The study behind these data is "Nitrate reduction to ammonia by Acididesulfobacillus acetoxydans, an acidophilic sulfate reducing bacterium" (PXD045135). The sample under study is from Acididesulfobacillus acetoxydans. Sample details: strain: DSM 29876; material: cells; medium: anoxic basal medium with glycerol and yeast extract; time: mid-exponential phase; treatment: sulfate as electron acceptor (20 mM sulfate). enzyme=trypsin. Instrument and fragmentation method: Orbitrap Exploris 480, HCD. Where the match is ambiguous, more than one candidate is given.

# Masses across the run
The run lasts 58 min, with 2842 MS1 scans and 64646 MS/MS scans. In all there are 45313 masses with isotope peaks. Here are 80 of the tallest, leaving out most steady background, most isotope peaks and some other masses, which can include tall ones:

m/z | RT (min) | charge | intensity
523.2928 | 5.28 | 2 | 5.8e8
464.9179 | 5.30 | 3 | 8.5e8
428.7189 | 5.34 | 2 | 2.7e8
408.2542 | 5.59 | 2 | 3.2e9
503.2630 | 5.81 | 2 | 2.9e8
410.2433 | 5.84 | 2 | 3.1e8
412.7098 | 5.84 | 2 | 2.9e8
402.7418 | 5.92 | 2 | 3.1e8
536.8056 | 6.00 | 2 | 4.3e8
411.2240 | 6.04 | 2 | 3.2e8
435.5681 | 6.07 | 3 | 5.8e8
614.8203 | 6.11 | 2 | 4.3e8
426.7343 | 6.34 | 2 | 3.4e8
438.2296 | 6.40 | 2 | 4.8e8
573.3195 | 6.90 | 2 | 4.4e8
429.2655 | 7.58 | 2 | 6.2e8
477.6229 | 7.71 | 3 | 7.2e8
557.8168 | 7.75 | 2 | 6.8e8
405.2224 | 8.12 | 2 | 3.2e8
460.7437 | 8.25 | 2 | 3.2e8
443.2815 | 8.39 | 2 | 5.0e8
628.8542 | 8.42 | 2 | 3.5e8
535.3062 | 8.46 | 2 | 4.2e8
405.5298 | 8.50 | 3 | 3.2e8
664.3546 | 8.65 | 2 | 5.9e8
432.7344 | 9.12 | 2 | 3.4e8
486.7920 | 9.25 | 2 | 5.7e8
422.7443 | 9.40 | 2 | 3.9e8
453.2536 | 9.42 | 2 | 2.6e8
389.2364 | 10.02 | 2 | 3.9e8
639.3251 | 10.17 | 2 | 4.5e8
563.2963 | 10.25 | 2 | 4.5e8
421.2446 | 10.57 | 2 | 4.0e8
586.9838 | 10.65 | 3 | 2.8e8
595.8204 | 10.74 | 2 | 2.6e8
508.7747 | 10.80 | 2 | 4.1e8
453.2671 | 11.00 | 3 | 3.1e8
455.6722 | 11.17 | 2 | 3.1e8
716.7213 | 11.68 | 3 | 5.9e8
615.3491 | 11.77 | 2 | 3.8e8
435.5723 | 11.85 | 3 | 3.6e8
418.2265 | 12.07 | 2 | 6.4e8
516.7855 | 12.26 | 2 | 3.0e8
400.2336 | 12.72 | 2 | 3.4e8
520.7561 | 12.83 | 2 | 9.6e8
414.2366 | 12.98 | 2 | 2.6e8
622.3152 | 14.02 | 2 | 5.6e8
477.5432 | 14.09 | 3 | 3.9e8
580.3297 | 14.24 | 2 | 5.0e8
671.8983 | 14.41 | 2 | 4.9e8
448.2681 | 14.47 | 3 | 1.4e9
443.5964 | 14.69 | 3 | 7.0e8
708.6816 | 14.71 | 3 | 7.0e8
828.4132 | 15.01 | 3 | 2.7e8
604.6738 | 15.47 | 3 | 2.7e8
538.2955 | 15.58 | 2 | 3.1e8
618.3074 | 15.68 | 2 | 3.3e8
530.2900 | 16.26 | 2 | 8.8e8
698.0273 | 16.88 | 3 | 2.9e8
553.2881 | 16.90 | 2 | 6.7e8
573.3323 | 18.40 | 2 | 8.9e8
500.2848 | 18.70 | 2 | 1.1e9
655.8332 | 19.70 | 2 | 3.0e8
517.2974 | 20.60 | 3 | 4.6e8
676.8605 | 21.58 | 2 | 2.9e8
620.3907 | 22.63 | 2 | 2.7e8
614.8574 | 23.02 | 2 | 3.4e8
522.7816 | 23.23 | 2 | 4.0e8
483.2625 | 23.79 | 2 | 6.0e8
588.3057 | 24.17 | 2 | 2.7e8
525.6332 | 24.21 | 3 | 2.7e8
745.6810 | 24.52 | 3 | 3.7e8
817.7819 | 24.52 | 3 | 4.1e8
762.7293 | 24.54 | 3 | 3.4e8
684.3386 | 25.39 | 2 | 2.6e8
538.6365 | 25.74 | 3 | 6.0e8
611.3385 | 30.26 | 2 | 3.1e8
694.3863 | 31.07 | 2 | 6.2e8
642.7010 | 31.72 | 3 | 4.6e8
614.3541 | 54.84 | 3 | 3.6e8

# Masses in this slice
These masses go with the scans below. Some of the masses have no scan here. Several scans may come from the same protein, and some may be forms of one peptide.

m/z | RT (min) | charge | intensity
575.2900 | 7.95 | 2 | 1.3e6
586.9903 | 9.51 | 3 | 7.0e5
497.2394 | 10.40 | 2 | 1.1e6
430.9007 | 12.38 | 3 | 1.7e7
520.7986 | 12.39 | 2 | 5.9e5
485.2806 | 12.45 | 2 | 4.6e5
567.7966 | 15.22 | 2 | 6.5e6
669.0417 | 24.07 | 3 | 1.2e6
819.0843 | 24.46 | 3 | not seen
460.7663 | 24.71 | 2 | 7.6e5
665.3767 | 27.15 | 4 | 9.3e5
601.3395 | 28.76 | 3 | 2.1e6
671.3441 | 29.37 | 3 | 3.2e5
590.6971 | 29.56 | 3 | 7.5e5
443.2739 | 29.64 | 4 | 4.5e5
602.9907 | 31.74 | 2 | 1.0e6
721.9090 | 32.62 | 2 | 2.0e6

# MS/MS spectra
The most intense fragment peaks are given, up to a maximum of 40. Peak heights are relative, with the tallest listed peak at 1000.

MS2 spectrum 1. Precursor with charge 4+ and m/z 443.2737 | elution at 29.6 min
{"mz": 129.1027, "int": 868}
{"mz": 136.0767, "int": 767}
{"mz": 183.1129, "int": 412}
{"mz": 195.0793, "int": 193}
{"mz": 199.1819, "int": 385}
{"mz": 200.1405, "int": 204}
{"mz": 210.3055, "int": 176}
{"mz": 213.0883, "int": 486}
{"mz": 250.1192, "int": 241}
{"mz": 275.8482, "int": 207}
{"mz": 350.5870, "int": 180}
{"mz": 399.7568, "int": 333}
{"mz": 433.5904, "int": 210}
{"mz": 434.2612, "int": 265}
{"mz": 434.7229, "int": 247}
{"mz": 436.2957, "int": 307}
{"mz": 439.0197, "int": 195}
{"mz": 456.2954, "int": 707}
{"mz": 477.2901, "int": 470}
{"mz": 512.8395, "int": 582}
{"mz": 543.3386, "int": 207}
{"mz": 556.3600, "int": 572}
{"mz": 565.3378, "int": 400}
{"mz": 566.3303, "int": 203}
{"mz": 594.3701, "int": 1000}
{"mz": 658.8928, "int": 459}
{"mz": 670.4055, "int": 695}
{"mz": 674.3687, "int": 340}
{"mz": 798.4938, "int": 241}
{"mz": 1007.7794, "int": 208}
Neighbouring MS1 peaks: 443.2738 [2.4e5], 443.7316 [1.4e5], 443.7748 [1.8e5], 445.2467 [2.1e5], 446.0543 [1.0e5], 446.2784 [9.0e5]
Assigned peaks:
556.3600 → y5
670.4055 → y6 +N
798.4938 → y7 +K
399.7568 → y7++
456.2954 → y8++ +L
512.8395 → y9++ +L
594.3701 → y10++ +Y
658.8928 → y11++ +E
477.2901 → y12+++ +L
436.2957 → b4-H2O
565.3378 → b5-H2O
566.3303 → b5-NH3
200.1405 → a2
439.0197 → parent-NH3++++
136.0767 → imm. Y
Sequence: QVLLEYLLKNPGKVR 99%
From: ABC-type sugar transport system, periplasmic component (DEACI_0325, A0A8S0W1Q1)

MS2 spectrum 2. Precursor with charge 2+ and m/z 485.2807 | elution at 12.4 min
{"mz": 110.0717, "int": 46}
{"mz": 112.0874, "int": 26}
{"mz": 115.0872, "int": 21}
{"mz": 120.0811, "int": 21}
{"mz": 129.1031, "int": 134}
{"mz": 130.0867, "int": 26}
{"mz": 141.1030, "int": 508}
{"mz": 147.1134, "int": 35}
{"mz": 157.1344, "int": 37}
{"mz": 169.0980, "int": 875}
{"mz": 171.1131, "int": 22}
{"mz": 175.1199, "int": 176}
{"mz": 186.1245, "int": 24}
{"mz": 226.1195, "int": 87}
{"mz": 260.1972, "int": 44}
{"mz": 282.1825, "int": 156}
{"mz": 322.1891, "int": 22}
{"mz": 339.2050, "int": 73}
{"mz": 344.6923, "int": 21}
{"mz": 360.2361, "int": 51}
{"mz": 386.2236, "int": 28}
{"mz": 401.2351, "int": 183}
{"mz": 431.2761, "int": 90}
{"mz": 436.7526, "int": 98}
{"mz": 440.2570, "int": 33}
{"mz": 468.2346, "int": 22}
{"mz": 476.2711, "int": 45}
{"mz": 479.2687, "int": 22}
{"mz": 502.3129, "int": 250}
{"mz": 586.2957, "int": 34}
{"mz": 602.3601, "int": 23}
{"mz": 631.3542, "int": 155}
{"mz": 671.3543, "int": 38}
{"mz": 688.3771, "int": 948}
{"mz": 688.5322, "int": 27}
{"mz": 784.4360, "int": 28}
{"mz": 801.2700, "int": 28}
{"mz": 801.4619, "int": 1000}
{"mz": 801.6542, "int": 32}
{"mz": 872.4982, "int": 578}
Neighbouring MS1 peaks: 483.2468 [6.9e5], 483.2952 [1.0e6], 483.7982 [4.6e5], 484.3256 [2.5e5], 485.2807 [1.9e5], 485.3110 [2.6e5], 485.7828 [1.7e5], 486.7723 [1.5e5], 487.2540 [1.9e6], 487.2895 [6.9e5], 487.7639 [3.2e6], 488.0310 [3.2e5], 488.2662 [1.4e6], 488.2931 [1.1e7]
Assigned peaks:
175.1199 → y1 +R
360.2361 → y3 +GK
431.2761 → y4 +A
502.3129 → y5 +A
631.3542 → y6 +E
688.3771 → y7 +G
344.6923 → y7++
801.4619 → y8 +L
401.2351 → y8++
872.4982 → y9 +A
436.7526 → y9++
169.0980 → b2 +PA
282.1825 → b3 +L
339.2050 → b4 +G
671.3543 → y7-NH3
784.4360 → y8-NH3
141.1030 → a2
476.2711 → parent-H2O++
171.1131 → int. LG
186.1245 → int. GK
112.0874 → imm. R-NH3
Sequence: PALGEAAGKR 99%
From: Protein MutL (DEACI_0130, A0A8S0WKN9)

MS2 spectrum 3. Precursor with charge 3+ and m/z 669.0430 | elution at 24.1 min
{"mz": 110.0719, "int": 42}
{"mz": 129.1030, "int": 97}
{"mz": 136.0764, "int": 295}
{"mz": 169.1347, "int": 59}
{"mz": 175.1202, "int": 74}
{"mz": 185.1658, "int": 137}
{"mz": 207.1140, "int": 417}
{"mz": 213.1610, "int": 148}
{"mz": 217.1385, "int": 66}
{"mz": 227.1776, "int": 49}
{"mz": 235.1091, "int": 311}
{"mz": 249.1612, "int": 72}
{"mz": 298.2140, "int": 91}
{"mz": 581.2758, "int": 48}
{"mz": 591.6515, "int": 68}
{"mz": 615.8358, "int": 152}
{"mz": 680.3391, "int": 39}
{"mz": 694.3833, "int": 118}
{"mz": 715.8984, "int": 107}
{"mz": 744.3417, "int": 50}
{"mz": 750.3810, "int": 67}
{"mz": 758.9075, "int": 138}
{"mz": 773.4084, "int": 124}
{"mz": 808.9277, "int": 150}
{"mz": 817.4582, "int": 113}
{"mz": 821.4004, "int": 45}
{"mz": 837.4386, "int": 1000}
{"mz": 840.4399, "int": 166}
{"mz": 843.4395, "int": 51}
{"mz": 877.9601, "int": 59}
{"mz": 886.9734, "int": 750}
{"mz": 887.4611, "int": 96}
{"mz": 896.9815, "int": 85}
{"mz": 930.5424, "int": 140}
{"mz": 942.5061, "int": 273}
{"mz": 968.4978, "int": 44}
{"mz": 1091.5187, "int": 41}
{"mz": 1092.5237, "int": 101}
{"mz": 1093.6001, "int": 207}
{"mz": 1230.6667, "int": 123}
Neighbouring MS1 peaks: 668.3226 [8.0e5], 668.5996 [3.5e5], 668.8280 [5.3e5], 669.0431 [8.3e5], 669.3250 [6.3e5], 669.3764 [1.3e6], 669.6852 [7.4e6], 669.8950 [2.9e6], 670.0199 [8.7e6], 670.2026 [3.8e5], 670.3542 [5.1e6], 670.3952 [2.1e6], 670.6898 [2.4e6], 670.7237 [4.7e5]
Assigned peaks:
694.3833 → y13++
758.9075 → y14++ +E
840.4399 → y15++ +Y
896.9815 → y16++ +L
213.1610 → b2 +VL
129.1030 → y1-H2O
185.1658 → a2
136.0764 → imm. Y
Sequence: VLLYEGGNQELLKTAQTK 60%
From: ABC-type sugar transport system, periplasmic component (DEACI_0325, A0A8S0W1Q1), if the peptide is right
Probable co-eluting peptide: AYVGADSLHYLSQEGLKR (3+, m/z 669.69): y1 175.1202, b2 235.1091, y7 817.4582, y8 930.5424, y9 1093.6001, y10 1230.6667

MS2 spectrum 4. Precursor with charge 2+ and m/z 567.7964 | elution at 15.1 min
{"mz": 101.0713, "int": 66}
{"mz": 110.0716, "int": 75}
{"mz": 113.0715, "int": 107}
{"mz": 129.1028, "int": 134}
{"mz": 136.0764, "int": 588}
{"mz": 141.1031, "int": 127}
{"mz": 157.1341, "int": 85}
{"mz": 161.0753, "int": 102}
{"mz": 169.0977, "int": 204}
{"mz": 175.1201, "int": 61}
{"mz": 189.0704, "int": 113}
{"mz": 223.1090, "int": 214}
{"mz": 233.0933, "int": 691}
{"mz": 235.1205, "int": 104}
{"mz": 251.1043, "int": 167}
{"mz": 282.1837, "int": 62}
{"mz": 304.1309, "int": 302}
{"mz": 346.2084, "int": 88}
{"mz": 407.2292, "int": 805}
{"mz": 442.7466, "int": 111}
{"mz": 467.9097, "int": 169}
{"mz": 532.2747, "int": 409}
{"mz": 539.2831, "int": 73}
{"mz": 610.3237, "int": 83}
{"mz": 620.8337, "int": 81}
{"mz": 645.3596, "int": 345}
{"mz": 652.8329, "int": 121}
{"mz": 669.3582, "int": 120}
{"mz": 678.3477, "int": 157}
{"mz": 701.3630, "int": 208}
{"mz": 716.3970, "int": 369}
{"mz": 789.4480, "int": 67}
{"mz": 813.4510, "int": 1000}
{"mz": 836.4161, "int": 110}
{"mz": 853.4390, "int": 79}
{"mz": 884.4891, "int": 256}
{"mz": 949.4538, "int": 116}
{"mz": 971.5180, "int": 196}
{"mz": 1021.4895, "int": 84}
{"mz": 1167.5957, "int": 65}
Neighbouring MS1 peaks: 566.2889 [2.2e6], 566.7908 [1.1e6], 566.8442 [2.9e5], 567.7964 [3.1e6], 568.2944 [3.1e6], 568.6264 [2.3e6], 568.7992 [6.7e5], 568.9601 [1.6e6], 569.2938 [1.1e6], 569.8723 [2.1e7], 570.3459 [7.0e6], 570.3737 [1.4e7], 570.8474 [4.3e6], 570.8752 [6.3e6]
Assigned peaks:
346.2084 → y4
532.2747 → y6 +GE
645.3596 → y7 +L
716.3970 → y8 +A
813.4510 → y9 +P
407.2292 → y9++
884.4891 → y10 +A
442.7466 → y10++
971.5180 → y11 +S
251.1043 → b2 +YS
129.1028 → y1-H2O
233.0933 → b2-H2O
304.1309 → b3-H2O
223.1090 → a2
141.1031 → int. AP-CO
169.0977 → int. AP
282.1837 → int. PAL
539.2831 → int. PALGEA
136.0764 → imm. Y
Sequence: YSAPALGEAAGK 99%
From: Protein MutL (DEACI_0130, A0A8S0WKN9)

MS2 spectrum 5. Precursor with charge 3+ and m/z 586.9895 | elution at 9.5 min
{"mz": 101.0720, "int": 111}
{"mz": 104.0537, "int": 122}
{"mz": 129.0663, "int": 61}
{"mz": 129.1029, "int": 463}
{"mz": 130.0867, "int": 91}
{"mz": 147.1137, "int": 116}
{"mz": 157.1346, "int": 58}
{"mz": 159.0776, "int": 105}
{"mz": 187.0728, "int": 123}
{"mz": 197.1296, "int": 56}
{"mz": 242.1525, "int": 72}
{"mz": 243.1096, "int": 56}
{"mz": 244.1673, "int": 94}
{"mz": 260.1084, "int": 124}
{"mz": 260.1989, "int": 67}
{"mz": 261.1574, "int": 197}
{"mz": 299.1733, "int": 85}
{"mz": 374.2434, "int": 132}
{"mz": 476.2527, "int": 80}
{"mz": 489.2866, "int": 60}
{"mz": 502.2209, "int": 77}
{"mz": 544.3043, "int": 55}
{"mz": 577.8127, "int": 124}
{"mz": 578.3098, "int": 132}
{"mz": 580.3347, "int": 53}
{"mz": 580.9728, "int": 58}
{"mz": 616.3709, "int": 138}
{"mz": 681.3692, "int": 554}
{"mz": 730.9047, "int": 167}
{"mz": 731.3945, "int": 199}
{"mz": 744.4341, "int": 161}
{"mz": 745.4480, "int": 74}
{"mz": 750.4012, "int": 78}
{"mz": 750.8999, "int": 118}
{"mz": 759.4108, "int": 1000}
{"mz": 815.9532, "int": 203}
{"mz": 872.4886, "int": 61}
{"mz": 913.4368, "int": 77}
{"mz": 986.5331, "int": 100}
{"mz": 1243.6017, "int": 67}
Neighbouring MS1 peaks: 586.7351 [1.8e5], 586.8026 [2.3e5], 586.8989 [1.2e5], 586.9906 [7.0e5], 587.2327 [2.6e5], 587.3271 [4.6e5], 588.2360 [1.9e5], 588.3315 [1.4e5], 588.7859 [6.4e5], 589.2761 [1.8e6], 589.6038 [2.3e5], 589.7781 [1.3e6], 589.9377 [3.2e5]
Assigned peaks:
147.1137 → y1 +K
745.4480 → y7
580.3347 → y11++
681.3692 → y13++ +SD
730.9047 → y14++ +V
759.4108 → y15++ +G
815.9532 → y16++ +L
544.3043 → y16+++
129.0663 → b2 +GA
242.1525 → b3 +L
299.1733 → b4 +G
1243.6017 → b14
129.1029 → y1-H2O
130.0867 → y1-NH3
986.5331 → y10-NH3
750.4012 → y15-H2O++
750.8999 → y15-NH3++
101.0720 → a2
159.0776 → int. SA
Sequence: GALGVSDRGNSAASQLKK 90%
From: Carbohydrate kinase PfkB (DEACI_3293, A0A8S0WQG7)
Probable co-eluting peptide: GENQQEILNK (2+, m/z 586.80): b2 187.0728, y2 261.1574, y3 374.2434, y5 616.3709, y6 744.4341, y7 872.4886

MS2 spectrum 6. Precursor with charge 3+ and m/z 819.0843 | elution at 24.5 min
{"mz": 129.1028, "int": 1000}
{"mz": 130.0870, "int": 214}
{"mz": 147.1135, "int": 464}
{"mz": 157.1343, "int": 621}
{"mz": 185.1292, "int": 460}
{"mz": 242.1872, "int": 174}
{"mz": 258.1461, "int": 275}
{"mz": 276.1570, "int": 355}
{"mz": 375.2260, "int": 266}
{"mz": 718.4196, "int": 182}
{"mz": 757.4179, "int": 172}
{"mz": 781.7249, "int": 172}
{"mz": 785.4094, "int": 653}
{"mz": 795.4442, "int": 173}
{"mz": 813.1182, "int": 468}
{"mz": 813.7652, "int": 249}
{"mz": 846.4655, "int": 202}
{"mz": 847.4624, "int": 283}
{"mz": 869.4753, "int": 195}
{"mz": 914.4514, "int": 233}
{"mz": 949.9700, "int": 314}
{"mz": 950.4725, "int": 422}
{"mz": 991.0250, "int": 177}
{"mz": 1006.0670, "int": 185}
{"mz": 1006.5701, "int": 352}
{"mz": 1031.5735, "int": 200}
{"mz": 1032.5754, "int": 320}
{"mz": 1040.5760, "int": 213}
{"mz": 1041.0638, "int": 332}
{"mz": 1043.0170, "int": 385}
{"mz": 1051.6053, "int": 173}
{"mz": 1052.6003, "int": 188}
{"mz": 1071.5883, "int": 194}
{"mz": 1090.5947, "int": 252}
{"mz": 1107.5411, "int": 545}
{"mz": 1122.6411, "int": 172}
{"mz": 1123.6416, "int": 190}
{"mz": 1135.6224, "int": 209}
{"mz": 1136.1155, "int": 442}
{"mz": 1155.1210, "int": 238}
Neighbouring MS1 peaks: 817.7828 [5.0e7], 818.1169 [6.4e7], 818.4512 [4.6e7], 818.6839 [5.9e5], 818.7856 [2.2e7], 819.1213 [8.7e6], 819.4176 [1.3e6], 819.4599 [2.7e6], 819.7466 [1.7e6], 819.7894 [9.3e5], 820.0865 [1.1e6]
Assigned peaks:
785.4094 → y13++
914.4514 → y15++ +EE
949.9700 → y16++ +A
1043.0170 → y17++ +W
1107.5411 → y18++ +E
242.1872 → b2 +LK
950.4725 → y16++ iso1
Sequence: LKEWAEEPPERPQEAETFLR 90%
From: Uncharacterized protein (DEACI_1332, A0A8S0Y2N3)

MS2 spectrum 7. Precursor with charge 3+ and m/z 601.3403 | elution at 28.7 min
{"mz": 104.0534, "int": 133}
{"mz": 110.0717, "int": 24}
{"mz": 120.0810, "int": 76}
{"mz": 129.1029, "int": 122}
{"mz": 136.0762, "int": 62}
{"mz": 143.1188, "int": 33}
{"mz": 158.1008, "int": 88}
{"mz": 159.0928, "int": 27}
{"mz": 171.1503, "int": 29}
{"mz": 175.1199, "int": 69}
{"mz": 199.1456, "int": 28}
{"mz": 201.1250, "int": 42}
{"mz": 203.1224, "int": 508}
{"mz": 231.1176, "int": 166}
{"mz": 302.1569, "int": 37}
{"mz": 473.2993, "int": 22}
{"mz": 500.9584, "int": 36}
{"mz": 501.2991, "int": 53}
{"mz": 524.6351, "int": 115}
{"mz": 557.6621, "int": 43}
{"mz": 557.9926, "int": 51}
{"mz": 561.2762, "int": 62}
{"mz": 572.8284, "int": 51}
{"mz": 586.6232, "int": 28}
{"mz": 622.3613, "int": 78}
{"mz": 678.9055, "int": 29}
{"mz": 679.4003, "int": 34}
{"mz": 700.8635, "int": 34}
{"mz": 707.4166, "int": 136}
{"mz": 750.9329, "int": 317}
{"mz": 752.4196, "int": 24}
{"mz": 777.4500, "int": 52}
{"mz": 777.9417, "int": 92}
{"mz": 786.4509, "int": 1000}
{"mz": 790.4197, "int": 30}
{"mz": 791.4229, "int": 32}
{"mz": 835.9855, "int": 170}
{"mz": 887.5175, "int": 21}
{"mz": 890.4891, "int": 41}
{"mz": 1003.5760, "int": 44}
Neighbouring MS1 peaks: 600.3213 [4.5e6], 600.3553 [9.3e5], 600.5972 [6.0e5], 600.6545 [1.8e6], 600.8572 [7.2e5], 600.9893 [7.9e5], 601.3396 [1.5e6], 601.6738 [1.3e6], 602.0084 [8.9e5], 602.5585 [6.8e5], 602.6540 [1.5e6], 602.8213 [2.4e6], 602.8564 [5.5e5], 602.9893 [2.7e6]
Assigned peaks:
175.1199 → y1 +R
473.2993 → y4 +AAR
887.5175 → y8
572.8284 → y10++ +KE
622.3613 → y11++ +V
678.9055 → y12++ +L
707.4166 → y13++ +G
750.9329 → y14++ +S
500.9584 → y14+++
524.6351 → y15+++ +A
835.9855 → y16++ +V
557.6621 → y16+++
231.1176 → b2 +MV
302.1569 → b3 +A
777.4500 → y15-H2O++
777.9417 → y15-NH3++
203.1224 → a2
104.0534 → imm. M
557.9926 → y16+++ iso1
Sequence: MVASGLVKELTAEAARR 95%
From: Protein MutL (DEACI_0130, A0A8S0WKN9)

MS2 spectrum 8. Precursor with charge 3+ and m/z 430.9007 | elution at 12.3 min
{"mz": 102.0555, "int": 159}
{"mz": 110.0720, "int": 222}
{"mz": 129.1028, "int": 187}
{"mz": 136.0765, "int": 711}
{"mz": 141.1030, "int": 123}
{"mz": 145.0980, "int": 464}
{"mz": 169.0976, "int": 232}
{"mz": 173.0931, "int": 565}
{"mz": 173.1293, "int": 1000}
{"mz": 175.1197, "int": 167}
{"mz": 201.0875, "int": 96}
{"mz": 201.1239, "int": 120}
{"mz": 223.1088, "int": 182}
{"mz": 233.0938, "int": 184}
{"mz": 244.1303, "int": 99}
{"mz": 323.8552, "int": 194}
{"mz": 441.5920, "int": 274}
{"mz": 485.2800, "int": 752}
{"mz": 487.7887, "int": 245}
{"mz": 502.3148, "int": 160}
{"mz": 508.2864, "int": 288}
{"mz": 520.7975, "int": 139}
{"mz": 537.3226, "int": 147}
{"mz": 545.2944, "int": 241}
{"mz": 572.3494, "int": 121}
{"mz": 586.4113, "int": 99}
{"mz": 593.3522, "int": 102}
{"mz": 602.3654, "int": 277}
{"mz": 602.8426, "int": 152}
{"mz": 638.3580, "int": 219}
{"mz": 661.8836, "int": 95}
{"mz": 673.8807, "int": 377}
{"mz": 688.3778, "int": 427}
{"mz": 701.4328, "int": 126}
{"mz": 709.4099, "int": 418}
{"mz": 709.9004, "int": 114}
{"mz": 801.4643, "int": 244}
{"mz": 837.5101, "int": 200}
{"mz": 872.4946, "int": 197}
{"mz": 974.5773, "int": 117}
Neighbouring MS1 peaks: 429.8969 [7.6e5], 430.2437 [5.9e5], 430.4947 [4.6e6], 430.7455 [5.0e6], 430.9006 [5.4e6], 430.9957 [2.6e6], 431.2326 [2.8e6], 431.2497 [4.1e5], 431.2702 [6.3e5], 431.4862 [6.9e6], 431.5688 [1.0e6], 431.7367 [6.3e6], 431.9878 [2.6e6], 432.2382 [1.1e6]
Relative to scan 4, the neutral mass is about 156.10 Da heavier. Moved by the same mass, divided by the ion's charge: scan 4's y4 to 502.3148 (y5 here), y6 to 688.3778 (y7 here), y7 to 801.4643 (y8 here), y8 to 872.4946 (y9 here), y9++ to 485.2800 (y10++ here).
Assigned peaks:
175.1197 → y1 +R
502.3148 → y5
688.3778 → y7 +GE
801.4643 → y8 +L
872.4946 → y9 +A
485.2800 → y10++ +P
323.8552 → y10+++
520.7975 → y11++ +A
233.0938 → b2-H2O
223.1088 → a2
102.0555 → imm. E
136.0765 → imm. Y
Sequence: YSAPALGEAAGKR 99%
From: Protein MutL (DEACI_0130, A0A8S0WKN9)

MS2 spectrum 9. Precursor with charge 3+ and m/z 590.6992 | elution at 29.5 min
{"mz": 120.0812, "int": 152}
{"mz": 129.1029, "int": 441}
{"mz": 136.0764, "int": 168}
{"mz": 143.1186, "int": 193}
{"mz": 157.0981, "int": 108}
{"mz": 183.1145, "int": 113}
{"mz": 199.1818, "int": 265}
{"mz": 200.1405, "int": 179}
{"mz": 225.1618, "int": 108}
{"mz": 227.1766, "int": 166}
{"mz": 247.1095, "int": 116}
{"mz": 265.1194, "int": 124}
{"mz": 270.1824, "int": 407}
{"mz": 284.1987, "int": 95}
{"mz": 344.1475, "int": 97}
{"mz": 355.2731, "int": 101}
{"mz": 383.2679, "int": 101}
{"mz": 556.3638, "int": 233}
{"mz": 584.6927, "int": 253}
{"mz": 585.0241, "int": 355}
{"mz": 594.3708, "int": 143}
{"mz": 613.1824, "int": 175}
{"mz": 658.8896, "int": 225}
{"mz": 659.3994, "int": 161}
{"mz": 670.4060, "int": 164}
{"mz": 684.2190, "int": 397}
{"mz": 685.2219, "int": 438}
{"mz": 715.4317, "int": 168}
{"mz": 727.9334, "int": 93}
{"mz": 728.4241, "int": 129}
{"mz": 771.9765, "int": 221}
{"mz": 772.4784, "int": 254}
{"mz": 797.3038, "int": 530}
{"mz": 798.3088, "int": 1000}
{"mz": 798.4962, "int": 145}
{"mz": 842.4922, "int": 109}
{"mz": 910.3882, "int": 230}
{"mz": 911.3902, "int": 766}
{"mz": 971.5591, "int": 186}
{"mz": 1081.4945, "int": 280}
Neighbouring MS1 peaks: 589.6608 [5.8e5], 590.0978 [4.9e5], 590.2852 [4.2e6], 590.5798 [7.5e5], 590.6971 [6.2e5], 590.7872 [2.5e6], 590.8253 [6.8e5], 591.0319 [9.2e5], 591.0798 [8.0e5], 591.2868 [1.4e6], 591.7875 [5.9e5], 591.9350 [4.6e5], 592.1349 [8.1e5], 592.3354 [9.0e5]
The same neutral mass as scan 1, in a different charge state and at about the same time. Shared peaks include that scan's y5, y6, y7, y10++ and y11++.
Assigned peaks:
556.3638 → y5
670.4060 → y6 +N
798.4962 → y7 +K
594.3708 → y10++ +YLL
658.8896 → y11++ +E
715.4317 → y12++ +L
771.9765 → y13++ +L
200.1405 → a2
584.6927 → parent-H2O+++
585.0241 → parent-NH3+++
355.2731 → int. LLK
136.0764 → imm. Y
772.4784 → y13++ iso1
Sequence: QVLLEYLLKNPGKVR 99%
From: ABC-type sugar transport system, periplasmic component (DEACI_0325, A0A8S0W1Q1)

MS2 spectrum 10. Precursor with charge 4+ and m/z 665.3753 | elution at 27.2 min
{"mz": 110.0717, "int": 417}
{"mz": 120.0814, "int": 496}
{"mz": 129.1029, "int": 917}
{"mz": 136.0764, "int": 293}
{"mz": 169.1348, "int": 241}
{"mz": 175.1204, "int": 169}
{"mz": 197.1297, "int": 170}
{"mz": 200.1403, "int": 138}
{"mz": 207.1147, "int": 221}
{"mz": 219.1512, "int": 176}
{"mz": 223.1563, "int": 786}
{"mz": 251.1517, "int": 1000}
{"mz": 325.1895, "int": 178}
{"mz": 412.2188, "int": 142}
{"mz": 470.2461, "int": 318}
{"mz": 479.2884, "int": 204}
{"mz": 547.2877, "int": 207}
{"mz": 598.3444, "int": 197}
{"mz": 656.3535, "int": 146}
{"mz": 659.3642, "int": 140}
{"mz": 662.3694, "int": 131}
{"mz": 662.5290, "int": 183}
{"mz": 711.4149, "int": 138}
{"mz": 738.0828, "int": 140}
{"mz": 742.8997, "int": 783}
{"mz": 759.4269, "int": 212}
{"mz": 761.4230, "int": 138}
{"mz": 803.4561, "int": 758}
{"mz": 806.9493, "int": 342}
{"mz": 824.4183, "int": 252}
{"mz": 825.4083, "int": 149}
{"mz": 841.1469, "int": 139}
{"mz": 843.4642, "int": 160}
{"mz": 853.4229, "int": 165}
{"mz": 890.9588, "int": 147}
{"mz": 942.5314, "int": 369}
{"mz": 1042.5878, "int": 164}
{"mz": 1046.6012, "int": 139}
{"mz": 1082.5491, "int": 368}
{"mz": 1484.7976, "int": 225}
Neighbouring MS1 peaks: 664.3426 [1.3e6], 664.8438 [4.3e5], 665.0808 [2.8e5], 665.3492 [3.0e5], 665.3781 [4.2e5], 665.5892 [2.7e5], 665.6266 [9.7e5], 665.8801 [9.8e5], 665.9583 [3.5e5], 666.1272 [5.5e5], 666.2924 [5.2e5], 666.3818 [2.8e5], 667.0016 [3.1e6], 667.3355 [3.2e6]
Assigned peaks:
175.1204 → y1 +R
470.2461 → y4 +HTG
598.3444 → y5 +K
479.2884 → y8++ +VFL
1484.7976 → y13
742.8997 → y13++
806.9493 → y14++ +K
942.5314 → y17++ +SLA
1042.5878 → y19++ +SI
738.0828 → y20+++ +Q
803.4561 → y22+++ +PV
841.1469 → y23+++ +L
251.1517 → b2 +HL
662.3694 → b6
1046.6012 → b10
223.1563 → a2
169.1348 → int. PV-CO
197.1297 → int. PV
200.1403 → int. AK
325.1895 → int. PVQ
412.2188 → int. PVQS
110.0717 → imm. H
120.0814 → imm. F
Sequence: HLPVQSISLAKPSLDDVFLKHTGR 99%
From: ABC transporter (DEACI_1023, A0A8S0X3U3)

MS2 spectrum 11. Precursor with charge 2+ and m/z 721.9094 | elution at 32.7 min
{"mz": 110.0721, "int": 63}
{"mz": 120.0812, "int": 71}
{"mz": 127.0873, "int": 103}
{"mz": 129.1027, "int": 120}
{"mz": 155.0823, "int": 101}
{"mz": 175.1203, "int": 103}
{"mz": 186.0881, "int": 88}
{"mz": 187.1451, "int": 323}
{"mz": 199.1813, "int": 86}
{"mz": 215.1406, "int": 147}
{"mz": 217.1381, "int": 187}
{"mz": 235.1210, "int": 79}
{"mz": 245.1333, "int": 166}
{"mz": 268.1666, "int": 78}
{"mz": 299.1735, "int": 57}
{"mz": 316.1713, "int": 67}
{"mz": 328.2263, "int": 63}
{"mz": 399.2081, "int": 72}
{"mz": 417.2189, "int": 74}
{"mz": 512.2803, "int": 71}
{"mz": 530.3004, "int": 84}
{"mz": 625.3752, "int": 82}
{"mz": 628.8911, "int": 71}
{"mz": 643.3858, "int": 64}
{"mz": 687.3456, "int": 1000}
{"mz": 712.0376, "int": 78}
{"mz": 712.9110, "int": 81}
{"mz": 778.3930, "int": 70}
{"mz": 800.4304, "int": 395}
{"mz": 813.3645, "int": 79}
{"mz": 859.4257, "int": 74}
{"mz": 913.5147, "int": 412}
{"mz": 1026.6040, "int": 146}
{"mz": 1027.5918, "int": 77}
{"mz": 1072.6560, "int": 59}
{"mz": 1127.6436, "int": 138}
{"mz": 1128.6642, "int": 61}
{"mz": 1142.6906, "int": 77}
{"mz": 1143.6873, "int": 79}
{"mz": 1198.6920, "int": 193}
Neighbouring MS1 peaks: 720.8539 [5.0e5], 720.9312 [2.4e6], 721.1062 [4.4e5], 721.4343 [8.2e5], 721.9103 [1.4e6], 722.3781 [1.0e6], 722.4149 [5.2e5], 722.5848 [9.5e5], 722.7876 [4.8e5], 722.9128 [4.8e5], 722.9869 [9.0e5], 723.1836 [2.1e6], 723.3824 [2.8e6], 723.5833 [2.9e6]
Assigned peaks:
175.1203 → y1 +R
687.3456 → y7
800.4304 → y8 +L
913.5147 → y9 +L
1026.6040 → y10 +L
1127.6436 → y11 +T
1198.6920 → y12 +A
245.1333 → b2 +ML
316.1713 → b3 +A
417.2189 → b4 +T
530.3004 → b5 +L
643.3858 → b6 +L
399.2081 → b4-H2O
625.3752 → b6-H2O
217.1381 → a2
712.9110 → parent-H2O++
187.1451 → int. TL-CO
215.1406 → int. TL
328.2263 → int. TLL
Sequence: MLATLLLPSAGEAR 99%
From: ABC transporter (DEACI_1023, A0A8S0X3U3)

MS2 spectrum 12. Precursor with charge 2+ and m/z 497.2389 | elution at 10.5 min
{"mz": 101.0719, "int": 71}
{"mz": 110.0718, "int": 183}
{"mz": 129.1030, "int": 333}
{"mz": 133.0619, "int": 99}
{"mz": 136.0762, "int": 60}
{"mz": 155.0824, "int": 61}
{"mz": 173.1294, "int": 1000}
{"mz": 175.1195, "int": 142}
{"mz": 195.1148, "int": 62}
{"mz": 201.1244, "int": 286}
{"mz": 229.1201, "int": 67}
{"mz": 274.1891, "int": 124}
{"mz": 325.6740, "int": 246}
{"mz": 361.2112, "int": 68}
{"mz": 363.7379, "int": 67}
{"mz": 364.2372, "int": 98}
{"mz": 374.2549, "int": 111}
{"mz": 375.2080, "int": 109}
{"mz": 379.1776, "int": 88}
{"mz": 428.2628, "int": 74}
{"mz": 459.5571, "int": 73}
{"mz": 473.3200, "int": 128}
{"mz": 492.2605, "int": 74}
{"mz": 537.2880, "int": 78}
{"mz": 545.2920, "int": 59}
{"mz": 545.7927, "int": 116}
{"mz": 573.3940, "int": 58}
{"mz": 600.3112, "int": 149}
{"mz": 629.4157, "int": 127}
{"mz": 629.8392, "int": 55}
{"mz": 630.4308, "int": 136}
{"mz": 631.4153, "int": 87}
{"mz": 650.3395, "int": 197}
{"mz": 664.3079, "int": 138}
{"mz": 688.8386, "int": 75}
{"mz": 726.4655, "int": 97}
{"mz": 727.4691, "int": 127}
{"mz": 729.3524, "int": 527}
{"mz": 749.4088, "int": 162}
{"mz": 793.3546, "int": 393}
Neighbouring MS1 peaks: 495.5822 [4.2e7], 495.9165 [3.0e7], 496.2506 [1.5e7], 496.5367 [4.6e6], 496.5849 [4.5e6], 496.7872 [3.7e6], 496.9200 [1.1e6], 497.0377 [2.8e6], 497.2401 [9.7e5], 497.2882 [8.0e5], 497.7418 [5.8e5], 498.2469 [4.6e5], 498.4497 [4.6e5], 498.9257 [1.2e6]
Assigned peaks:
175.1195 → y1 +R
379.1776 → y3 +GM(ox)
492.2605 → y4 +L
664.3079 → y6 +GD
793.3546 → y7 +E
201.1244 → b2 +TV
428.2628 → y4-CH4SO
600.3112 → y6-CH4SO
729.3524 → y7-CH4SO
173.1294 → a2
Sequence: TVEGDLGM(ox)R 99%
From: Protein MutL (DEACI_0130, A0A8S0WKN9)
Probable co-eluting peptide: TNKYRPIESPAPGVVARK (4+, m/z 496.54): y3 374.2549, y4 473.3200, y6 629.4157, y7 726.4655

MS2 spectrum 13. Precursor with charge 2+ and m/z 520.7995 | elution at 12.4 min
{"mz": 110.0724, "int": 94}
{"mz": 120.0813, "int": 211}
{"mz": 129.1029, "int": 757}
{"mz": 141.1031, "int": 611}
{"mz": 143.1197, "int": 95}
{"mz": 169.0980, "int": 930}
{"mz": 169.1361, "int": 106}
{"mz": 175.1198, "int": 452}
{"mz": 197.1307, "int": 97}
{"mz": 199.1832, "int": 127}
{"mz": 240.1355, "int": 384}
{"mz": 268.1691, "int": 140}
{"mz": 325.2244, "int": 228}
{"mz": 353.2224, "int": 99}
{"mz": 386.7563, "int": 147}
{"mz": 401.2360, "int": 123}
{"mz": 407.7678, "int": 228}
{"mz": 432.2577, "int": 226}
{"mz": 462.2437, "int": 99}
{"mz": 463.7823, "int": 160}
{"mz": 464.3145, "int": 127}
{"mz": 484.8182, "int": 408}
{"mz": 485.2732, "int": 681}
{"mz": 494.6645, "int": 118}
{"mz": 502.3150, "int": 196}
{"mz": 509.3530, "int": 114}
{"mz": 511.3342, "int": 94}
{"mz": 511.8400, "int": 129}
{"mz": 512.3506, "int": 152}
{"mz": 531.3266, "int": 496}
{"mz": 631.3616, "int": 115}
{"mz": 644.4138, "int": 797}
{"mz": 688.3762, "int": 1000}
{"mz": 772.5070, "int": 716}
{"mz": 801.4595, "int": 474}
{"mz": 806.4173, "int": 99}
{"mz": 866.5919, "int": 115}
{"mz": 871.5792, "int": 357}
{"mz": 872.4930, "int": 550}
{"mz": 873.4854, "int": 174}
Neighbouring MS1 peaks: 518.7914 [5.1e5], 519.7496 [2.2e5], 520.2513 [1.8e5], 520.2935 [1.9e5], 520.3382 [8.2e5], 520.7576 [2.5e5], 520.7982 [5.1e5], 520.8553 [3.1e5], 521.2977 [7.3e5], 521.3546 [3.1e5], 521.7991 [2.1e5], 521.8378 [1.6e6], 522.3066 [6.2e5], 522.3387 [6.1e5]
Against scan 2, this peptide measures about 71.04 Da heavier. Shared peaks include scan 2's y1, y5, y6, y7, y8, y8++ and y9. Shifted by that mass: that scan's b2 to 240.1355 (b3 here), b3 to 353.2224 (b4 here).
Assigned peaks:
175.1198 → y1 +R
502.3150 → y5
631.3616 → y6 +E
688.3762 → y7 +G
801.4595 → y8 +L
401.2360 → y8++
872.4930 → y9 +A
485.2732 → y10++ +P
169.0980 → b2 +AP
240.1355 → b3 +A
353.2224 → b4 +L
141.1031 → a2
325.2244 → a4
Sequence: APALGEAAGKR 99%
From: Protein MutL (DEACI_0130, A0A8S0WKN9)

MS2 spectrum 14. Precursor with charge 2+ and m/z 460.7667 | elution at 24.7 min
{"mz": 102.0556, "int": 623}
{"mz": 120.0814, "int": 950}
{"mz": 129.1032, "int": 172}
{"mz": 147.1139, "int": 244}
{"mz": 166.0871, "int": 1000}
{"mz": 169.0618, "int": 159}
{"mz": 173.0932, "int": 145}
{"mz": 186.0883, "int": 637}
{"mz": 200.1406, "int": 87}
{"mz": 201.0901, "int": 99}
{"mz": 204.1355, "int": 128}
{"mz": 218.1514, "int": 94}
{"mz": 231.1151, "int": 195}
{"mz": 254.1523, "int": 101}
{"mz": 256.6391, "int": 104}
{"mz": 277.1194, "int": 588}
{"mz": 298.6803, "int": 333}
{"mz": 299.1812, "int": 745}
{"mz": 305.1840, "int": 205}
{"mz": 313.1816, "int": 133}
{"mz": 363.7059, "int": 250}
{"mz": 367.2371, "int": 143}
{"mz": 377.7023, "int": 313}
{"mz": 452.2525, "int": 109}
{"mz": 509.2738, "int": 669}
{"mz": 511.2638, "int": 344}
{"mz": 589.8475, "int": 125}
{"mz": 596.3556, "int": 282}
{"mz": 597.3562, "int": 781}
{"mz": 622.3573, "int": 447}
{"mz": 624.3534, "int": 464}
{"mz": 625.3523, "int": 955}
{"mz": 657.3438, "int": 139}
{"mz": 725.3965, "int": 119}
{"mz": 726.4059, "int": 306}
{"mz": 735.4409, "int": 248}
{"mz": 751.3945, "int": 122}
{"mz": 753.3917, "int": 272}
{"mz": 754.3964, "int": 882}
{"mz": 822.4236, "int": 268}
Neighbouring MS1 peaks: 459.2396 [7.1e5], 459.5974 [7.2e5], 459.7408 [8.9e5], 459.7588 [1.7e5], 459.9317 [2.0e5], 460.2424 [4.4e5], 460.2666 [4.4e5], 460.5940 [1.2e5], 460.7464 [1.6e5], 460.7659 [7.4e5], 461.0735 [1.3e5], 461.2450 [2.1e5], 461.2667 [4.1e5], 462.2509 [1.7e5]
Assigned peaks:
147.1139 → y1 +K
204.1355 → y2 +G
305.1840 → y3 +T
452.2525 → y4 +F
509.2738 → y5 +G
622.3573 → y6 +L
735.4409 → y7 +L
186.0883 → b2 +AN
129.1032 → y1-H2O
169.0618 → b2-NH3
120.0814 → imm. F
Sequence: ANLLGFTGK 99%
From: Citrate lyase beta subunit-like (DEACI_2622, A0A8S0WZH4)

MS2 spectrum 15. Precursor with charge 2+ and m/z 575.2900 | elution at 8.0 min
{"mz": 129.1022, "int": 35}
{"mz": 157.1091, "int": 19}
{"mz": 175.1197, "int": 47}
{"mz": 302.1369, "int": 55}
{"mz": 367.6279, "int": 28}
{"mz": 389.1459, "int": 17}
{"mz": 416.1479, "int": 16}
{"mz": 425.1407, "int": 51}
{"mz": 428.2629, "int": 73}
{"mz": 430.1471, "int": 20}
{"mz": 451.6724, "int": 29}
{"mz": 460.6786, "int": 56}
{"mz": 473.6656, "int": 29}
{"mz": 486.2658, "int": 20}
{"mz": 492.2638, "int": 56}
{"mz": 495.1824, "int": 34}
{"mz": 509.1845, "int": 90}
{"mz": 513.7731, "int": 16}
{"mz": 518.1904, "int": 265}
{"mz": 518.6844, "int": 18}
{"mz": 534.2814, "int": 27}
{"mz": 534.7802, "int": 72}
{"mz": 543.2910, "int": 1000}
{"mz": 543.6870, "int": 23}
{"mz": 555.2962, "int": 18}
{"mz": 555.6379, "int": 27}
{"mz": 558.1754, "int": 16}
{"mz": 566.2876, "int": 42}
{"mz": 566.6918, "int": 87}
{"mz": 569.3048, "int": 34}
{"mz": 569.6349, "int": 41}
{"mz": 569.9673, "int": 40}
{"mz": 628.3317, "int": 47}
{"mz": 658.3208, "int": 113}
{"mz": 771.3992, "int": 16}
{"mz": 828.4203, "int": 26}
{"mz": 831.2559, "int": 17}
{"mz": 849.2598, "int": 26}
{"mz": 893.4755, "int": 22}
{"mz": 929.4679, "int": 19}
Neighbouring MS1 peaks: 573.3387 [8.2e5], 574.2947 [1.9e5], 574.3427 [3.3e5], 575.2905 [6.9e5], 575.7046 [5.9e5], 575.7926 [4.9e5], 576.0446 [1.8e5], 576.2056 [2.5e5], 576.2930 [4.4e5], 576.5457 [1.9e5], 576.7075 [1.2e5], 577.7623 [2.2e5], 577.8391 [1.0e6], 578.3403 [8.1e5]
Assigned peaks:
175.1197 → y1 +R
492.2638 → y4 +LGM(ox)
486.2658 → b4
543.2910 → b5 +G
658.3208 → b6 +D
771.3992 → b7 +L
828.4203 → b8 +G
157.1091 → y1-H2O
428.2629 → y4-CH4SO
929.4679 → y9-CH4SO
566.2876 → parent-H2O++
Sequence: RTVEGDLGM(ox)R 99%
From: Protein MutL (DEACI_0130, A0A8S0WKN9)

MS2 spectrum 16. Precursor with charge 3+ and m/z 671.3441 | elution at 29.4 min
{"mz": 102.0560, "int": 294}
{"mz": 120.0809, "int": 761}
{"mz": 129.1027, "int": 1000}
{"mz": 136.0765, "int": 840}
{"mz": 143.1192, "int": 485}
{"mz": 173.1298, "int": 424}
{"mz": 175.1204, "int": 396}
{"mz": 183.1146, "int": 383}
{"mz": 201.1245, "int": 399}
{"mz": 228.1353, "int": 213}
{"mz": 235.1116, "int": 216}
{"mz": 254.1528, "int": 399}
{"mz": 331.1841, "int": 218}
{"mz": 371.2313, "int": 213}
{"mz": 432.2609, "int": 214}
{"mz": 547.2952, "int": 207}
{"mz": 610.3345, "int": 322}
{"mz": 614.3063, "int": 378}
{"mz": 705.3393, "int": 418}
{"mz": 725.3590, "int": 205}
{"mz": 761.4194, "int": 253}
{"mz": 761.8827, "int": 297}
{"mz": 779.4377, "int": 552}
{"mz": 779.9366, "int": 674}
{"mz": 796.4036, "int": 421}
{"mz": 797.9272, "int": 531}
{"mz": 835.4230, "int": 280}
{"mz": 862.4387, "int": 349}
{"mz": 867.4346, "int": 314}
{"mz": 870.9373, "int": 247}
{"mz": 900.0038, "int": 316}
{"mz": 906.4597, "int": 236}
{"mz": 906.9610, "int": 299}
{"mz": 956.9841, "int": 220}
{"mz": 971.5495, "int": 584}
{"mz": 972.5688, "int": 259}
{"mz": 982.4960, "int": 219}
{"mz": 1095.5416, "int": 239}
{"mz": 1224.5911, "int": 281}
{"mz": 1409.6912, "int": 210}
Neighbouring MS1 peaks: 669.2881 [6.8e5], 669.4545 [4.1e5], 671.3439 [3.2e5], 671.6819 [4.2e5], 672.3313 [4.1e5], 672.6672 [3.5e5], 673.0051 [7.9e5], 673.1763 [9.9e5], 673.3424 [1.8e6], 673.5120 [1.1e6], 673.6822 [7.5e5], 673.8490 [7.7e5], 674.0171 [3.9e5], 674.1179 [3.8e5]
Assigned peaks:
175.1204 → y1 +R
610.3345 → y5
725.3590 → y6 +D
796.4036 → y7 +A
867.4346 → y8 +A
1095.5416 → y10 +DL
1224.5911 → y11 +E
1409.6912 → y13 +NA
705.3393 → y13++
761.8827 → y14++ +L
835.4230 → y15++ +F
870.9373 → y16++ +A
906.4597 → y17++ +A
956.9841 → y18++ +T
201.1245 → b2 +VT
862.4387 → y16-NH3++
183.1146 → b2-H2O
254.1528 → b3-H2O
173.1298 → a2
228.1353 → int. LN
102.0560 → imm. E
120.0809 → imm. F
136.0765 → imm. Y
906.9610 → y17++ iso1
Sequence: VTAAFLNAEDLAADYGSKR 99%
From: Citrate lyase beta subunit-like (DEACI_2622, A0A8S0WZH4)

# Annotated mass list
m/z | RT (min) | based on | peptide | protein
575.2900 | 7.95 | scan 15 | RTVEGDLGM(ox)R | Protein MutL (A0A8S0WKN9)
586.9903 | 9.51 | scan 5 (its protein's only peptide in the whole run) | GALGVSDRGNSAASQLKK | Carbohydrate kinase PfkB (A0A8S0WQG7) (rests on one peptide)
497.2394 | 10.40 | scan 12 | TVEGDLGM(ox)R | Protein MutL (A0A8S0WKN9)
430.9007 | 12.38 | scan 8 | YSAPALGEAAGKR | Protein MutL (A0A8S0WKN9)
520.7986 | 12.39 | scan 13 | APALGEAAGKR | Protein MutL (A0A8S0WKN9)
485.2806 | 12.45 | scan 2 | PALGEAAGKR | Protein MutL (A0A8S0WKN9)
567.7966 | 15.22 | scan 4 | YSAPALGEAAGK | Protein MutL (A0A8S0WKN9)
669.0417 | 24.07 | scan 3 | VLLYEGGNQELLKTAQTK (uncertain) | ABC-type sugar transport system, periplasmic component (A0A8S0W1Q1), if the peptide is right
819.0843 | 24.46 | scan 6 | LKEWAEEPPERPQEAETFLR | Uncharacterized protein (A0A8S0Y2N3)
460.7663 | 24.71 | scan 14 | ANLLGFTGK | Citrate lyase beta subunit-like (A0A8S0WZH4)
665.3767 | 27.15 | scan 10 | HLPVQSISLAKPSLDDVFLKHTGR | ABC transporter (A0A8S0X3U3)
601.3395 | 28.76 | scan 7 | MVASGLVKELTAEAARR | Protein MutL (A0A8S0WKN9)
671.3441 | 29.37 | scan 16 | VTAAFLNAEDLAADYGSKR | Citrate lyase beta subunit-like (A0A8S0WZH4)
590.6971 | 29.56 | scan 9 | QVLLEYLLKNPGKVR | ABC-type sugar transport system, periplasmic component (A0A8S0W1Q1)
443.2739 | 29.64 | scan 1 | QVLLEYLLKNPGKVR | ABC-type sugar transport system, periplasmic component (A0A8S0W1Q1)
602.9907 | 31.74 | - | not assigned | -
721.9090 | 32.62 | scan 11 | MLATLLLPSAGEAR | ABC transporter (A0A8S0X3U3)

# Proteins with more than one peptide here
- Scans 2, 4, 7, 8, 12, 13 and 15: 7 peptides of Protein MutL (DEACI_0130, A0A8S0WKN9). These scans cover residues 75-91 and 288-310 of its 469 residues.
- Scans 10 and 11: 2 peptides of ABC transporter (DEACI_1023, A0A8S0X3U3). These scans cover residues 58-71 and 295-318 of its 327 residues.
- Scans 14 and 16: 2 peptides of Citrate lyase beta subunit-like (DEACI_2622, A0A8S0WZH4). These scans cover residues 147-165 and 211-219 of its 248 residues.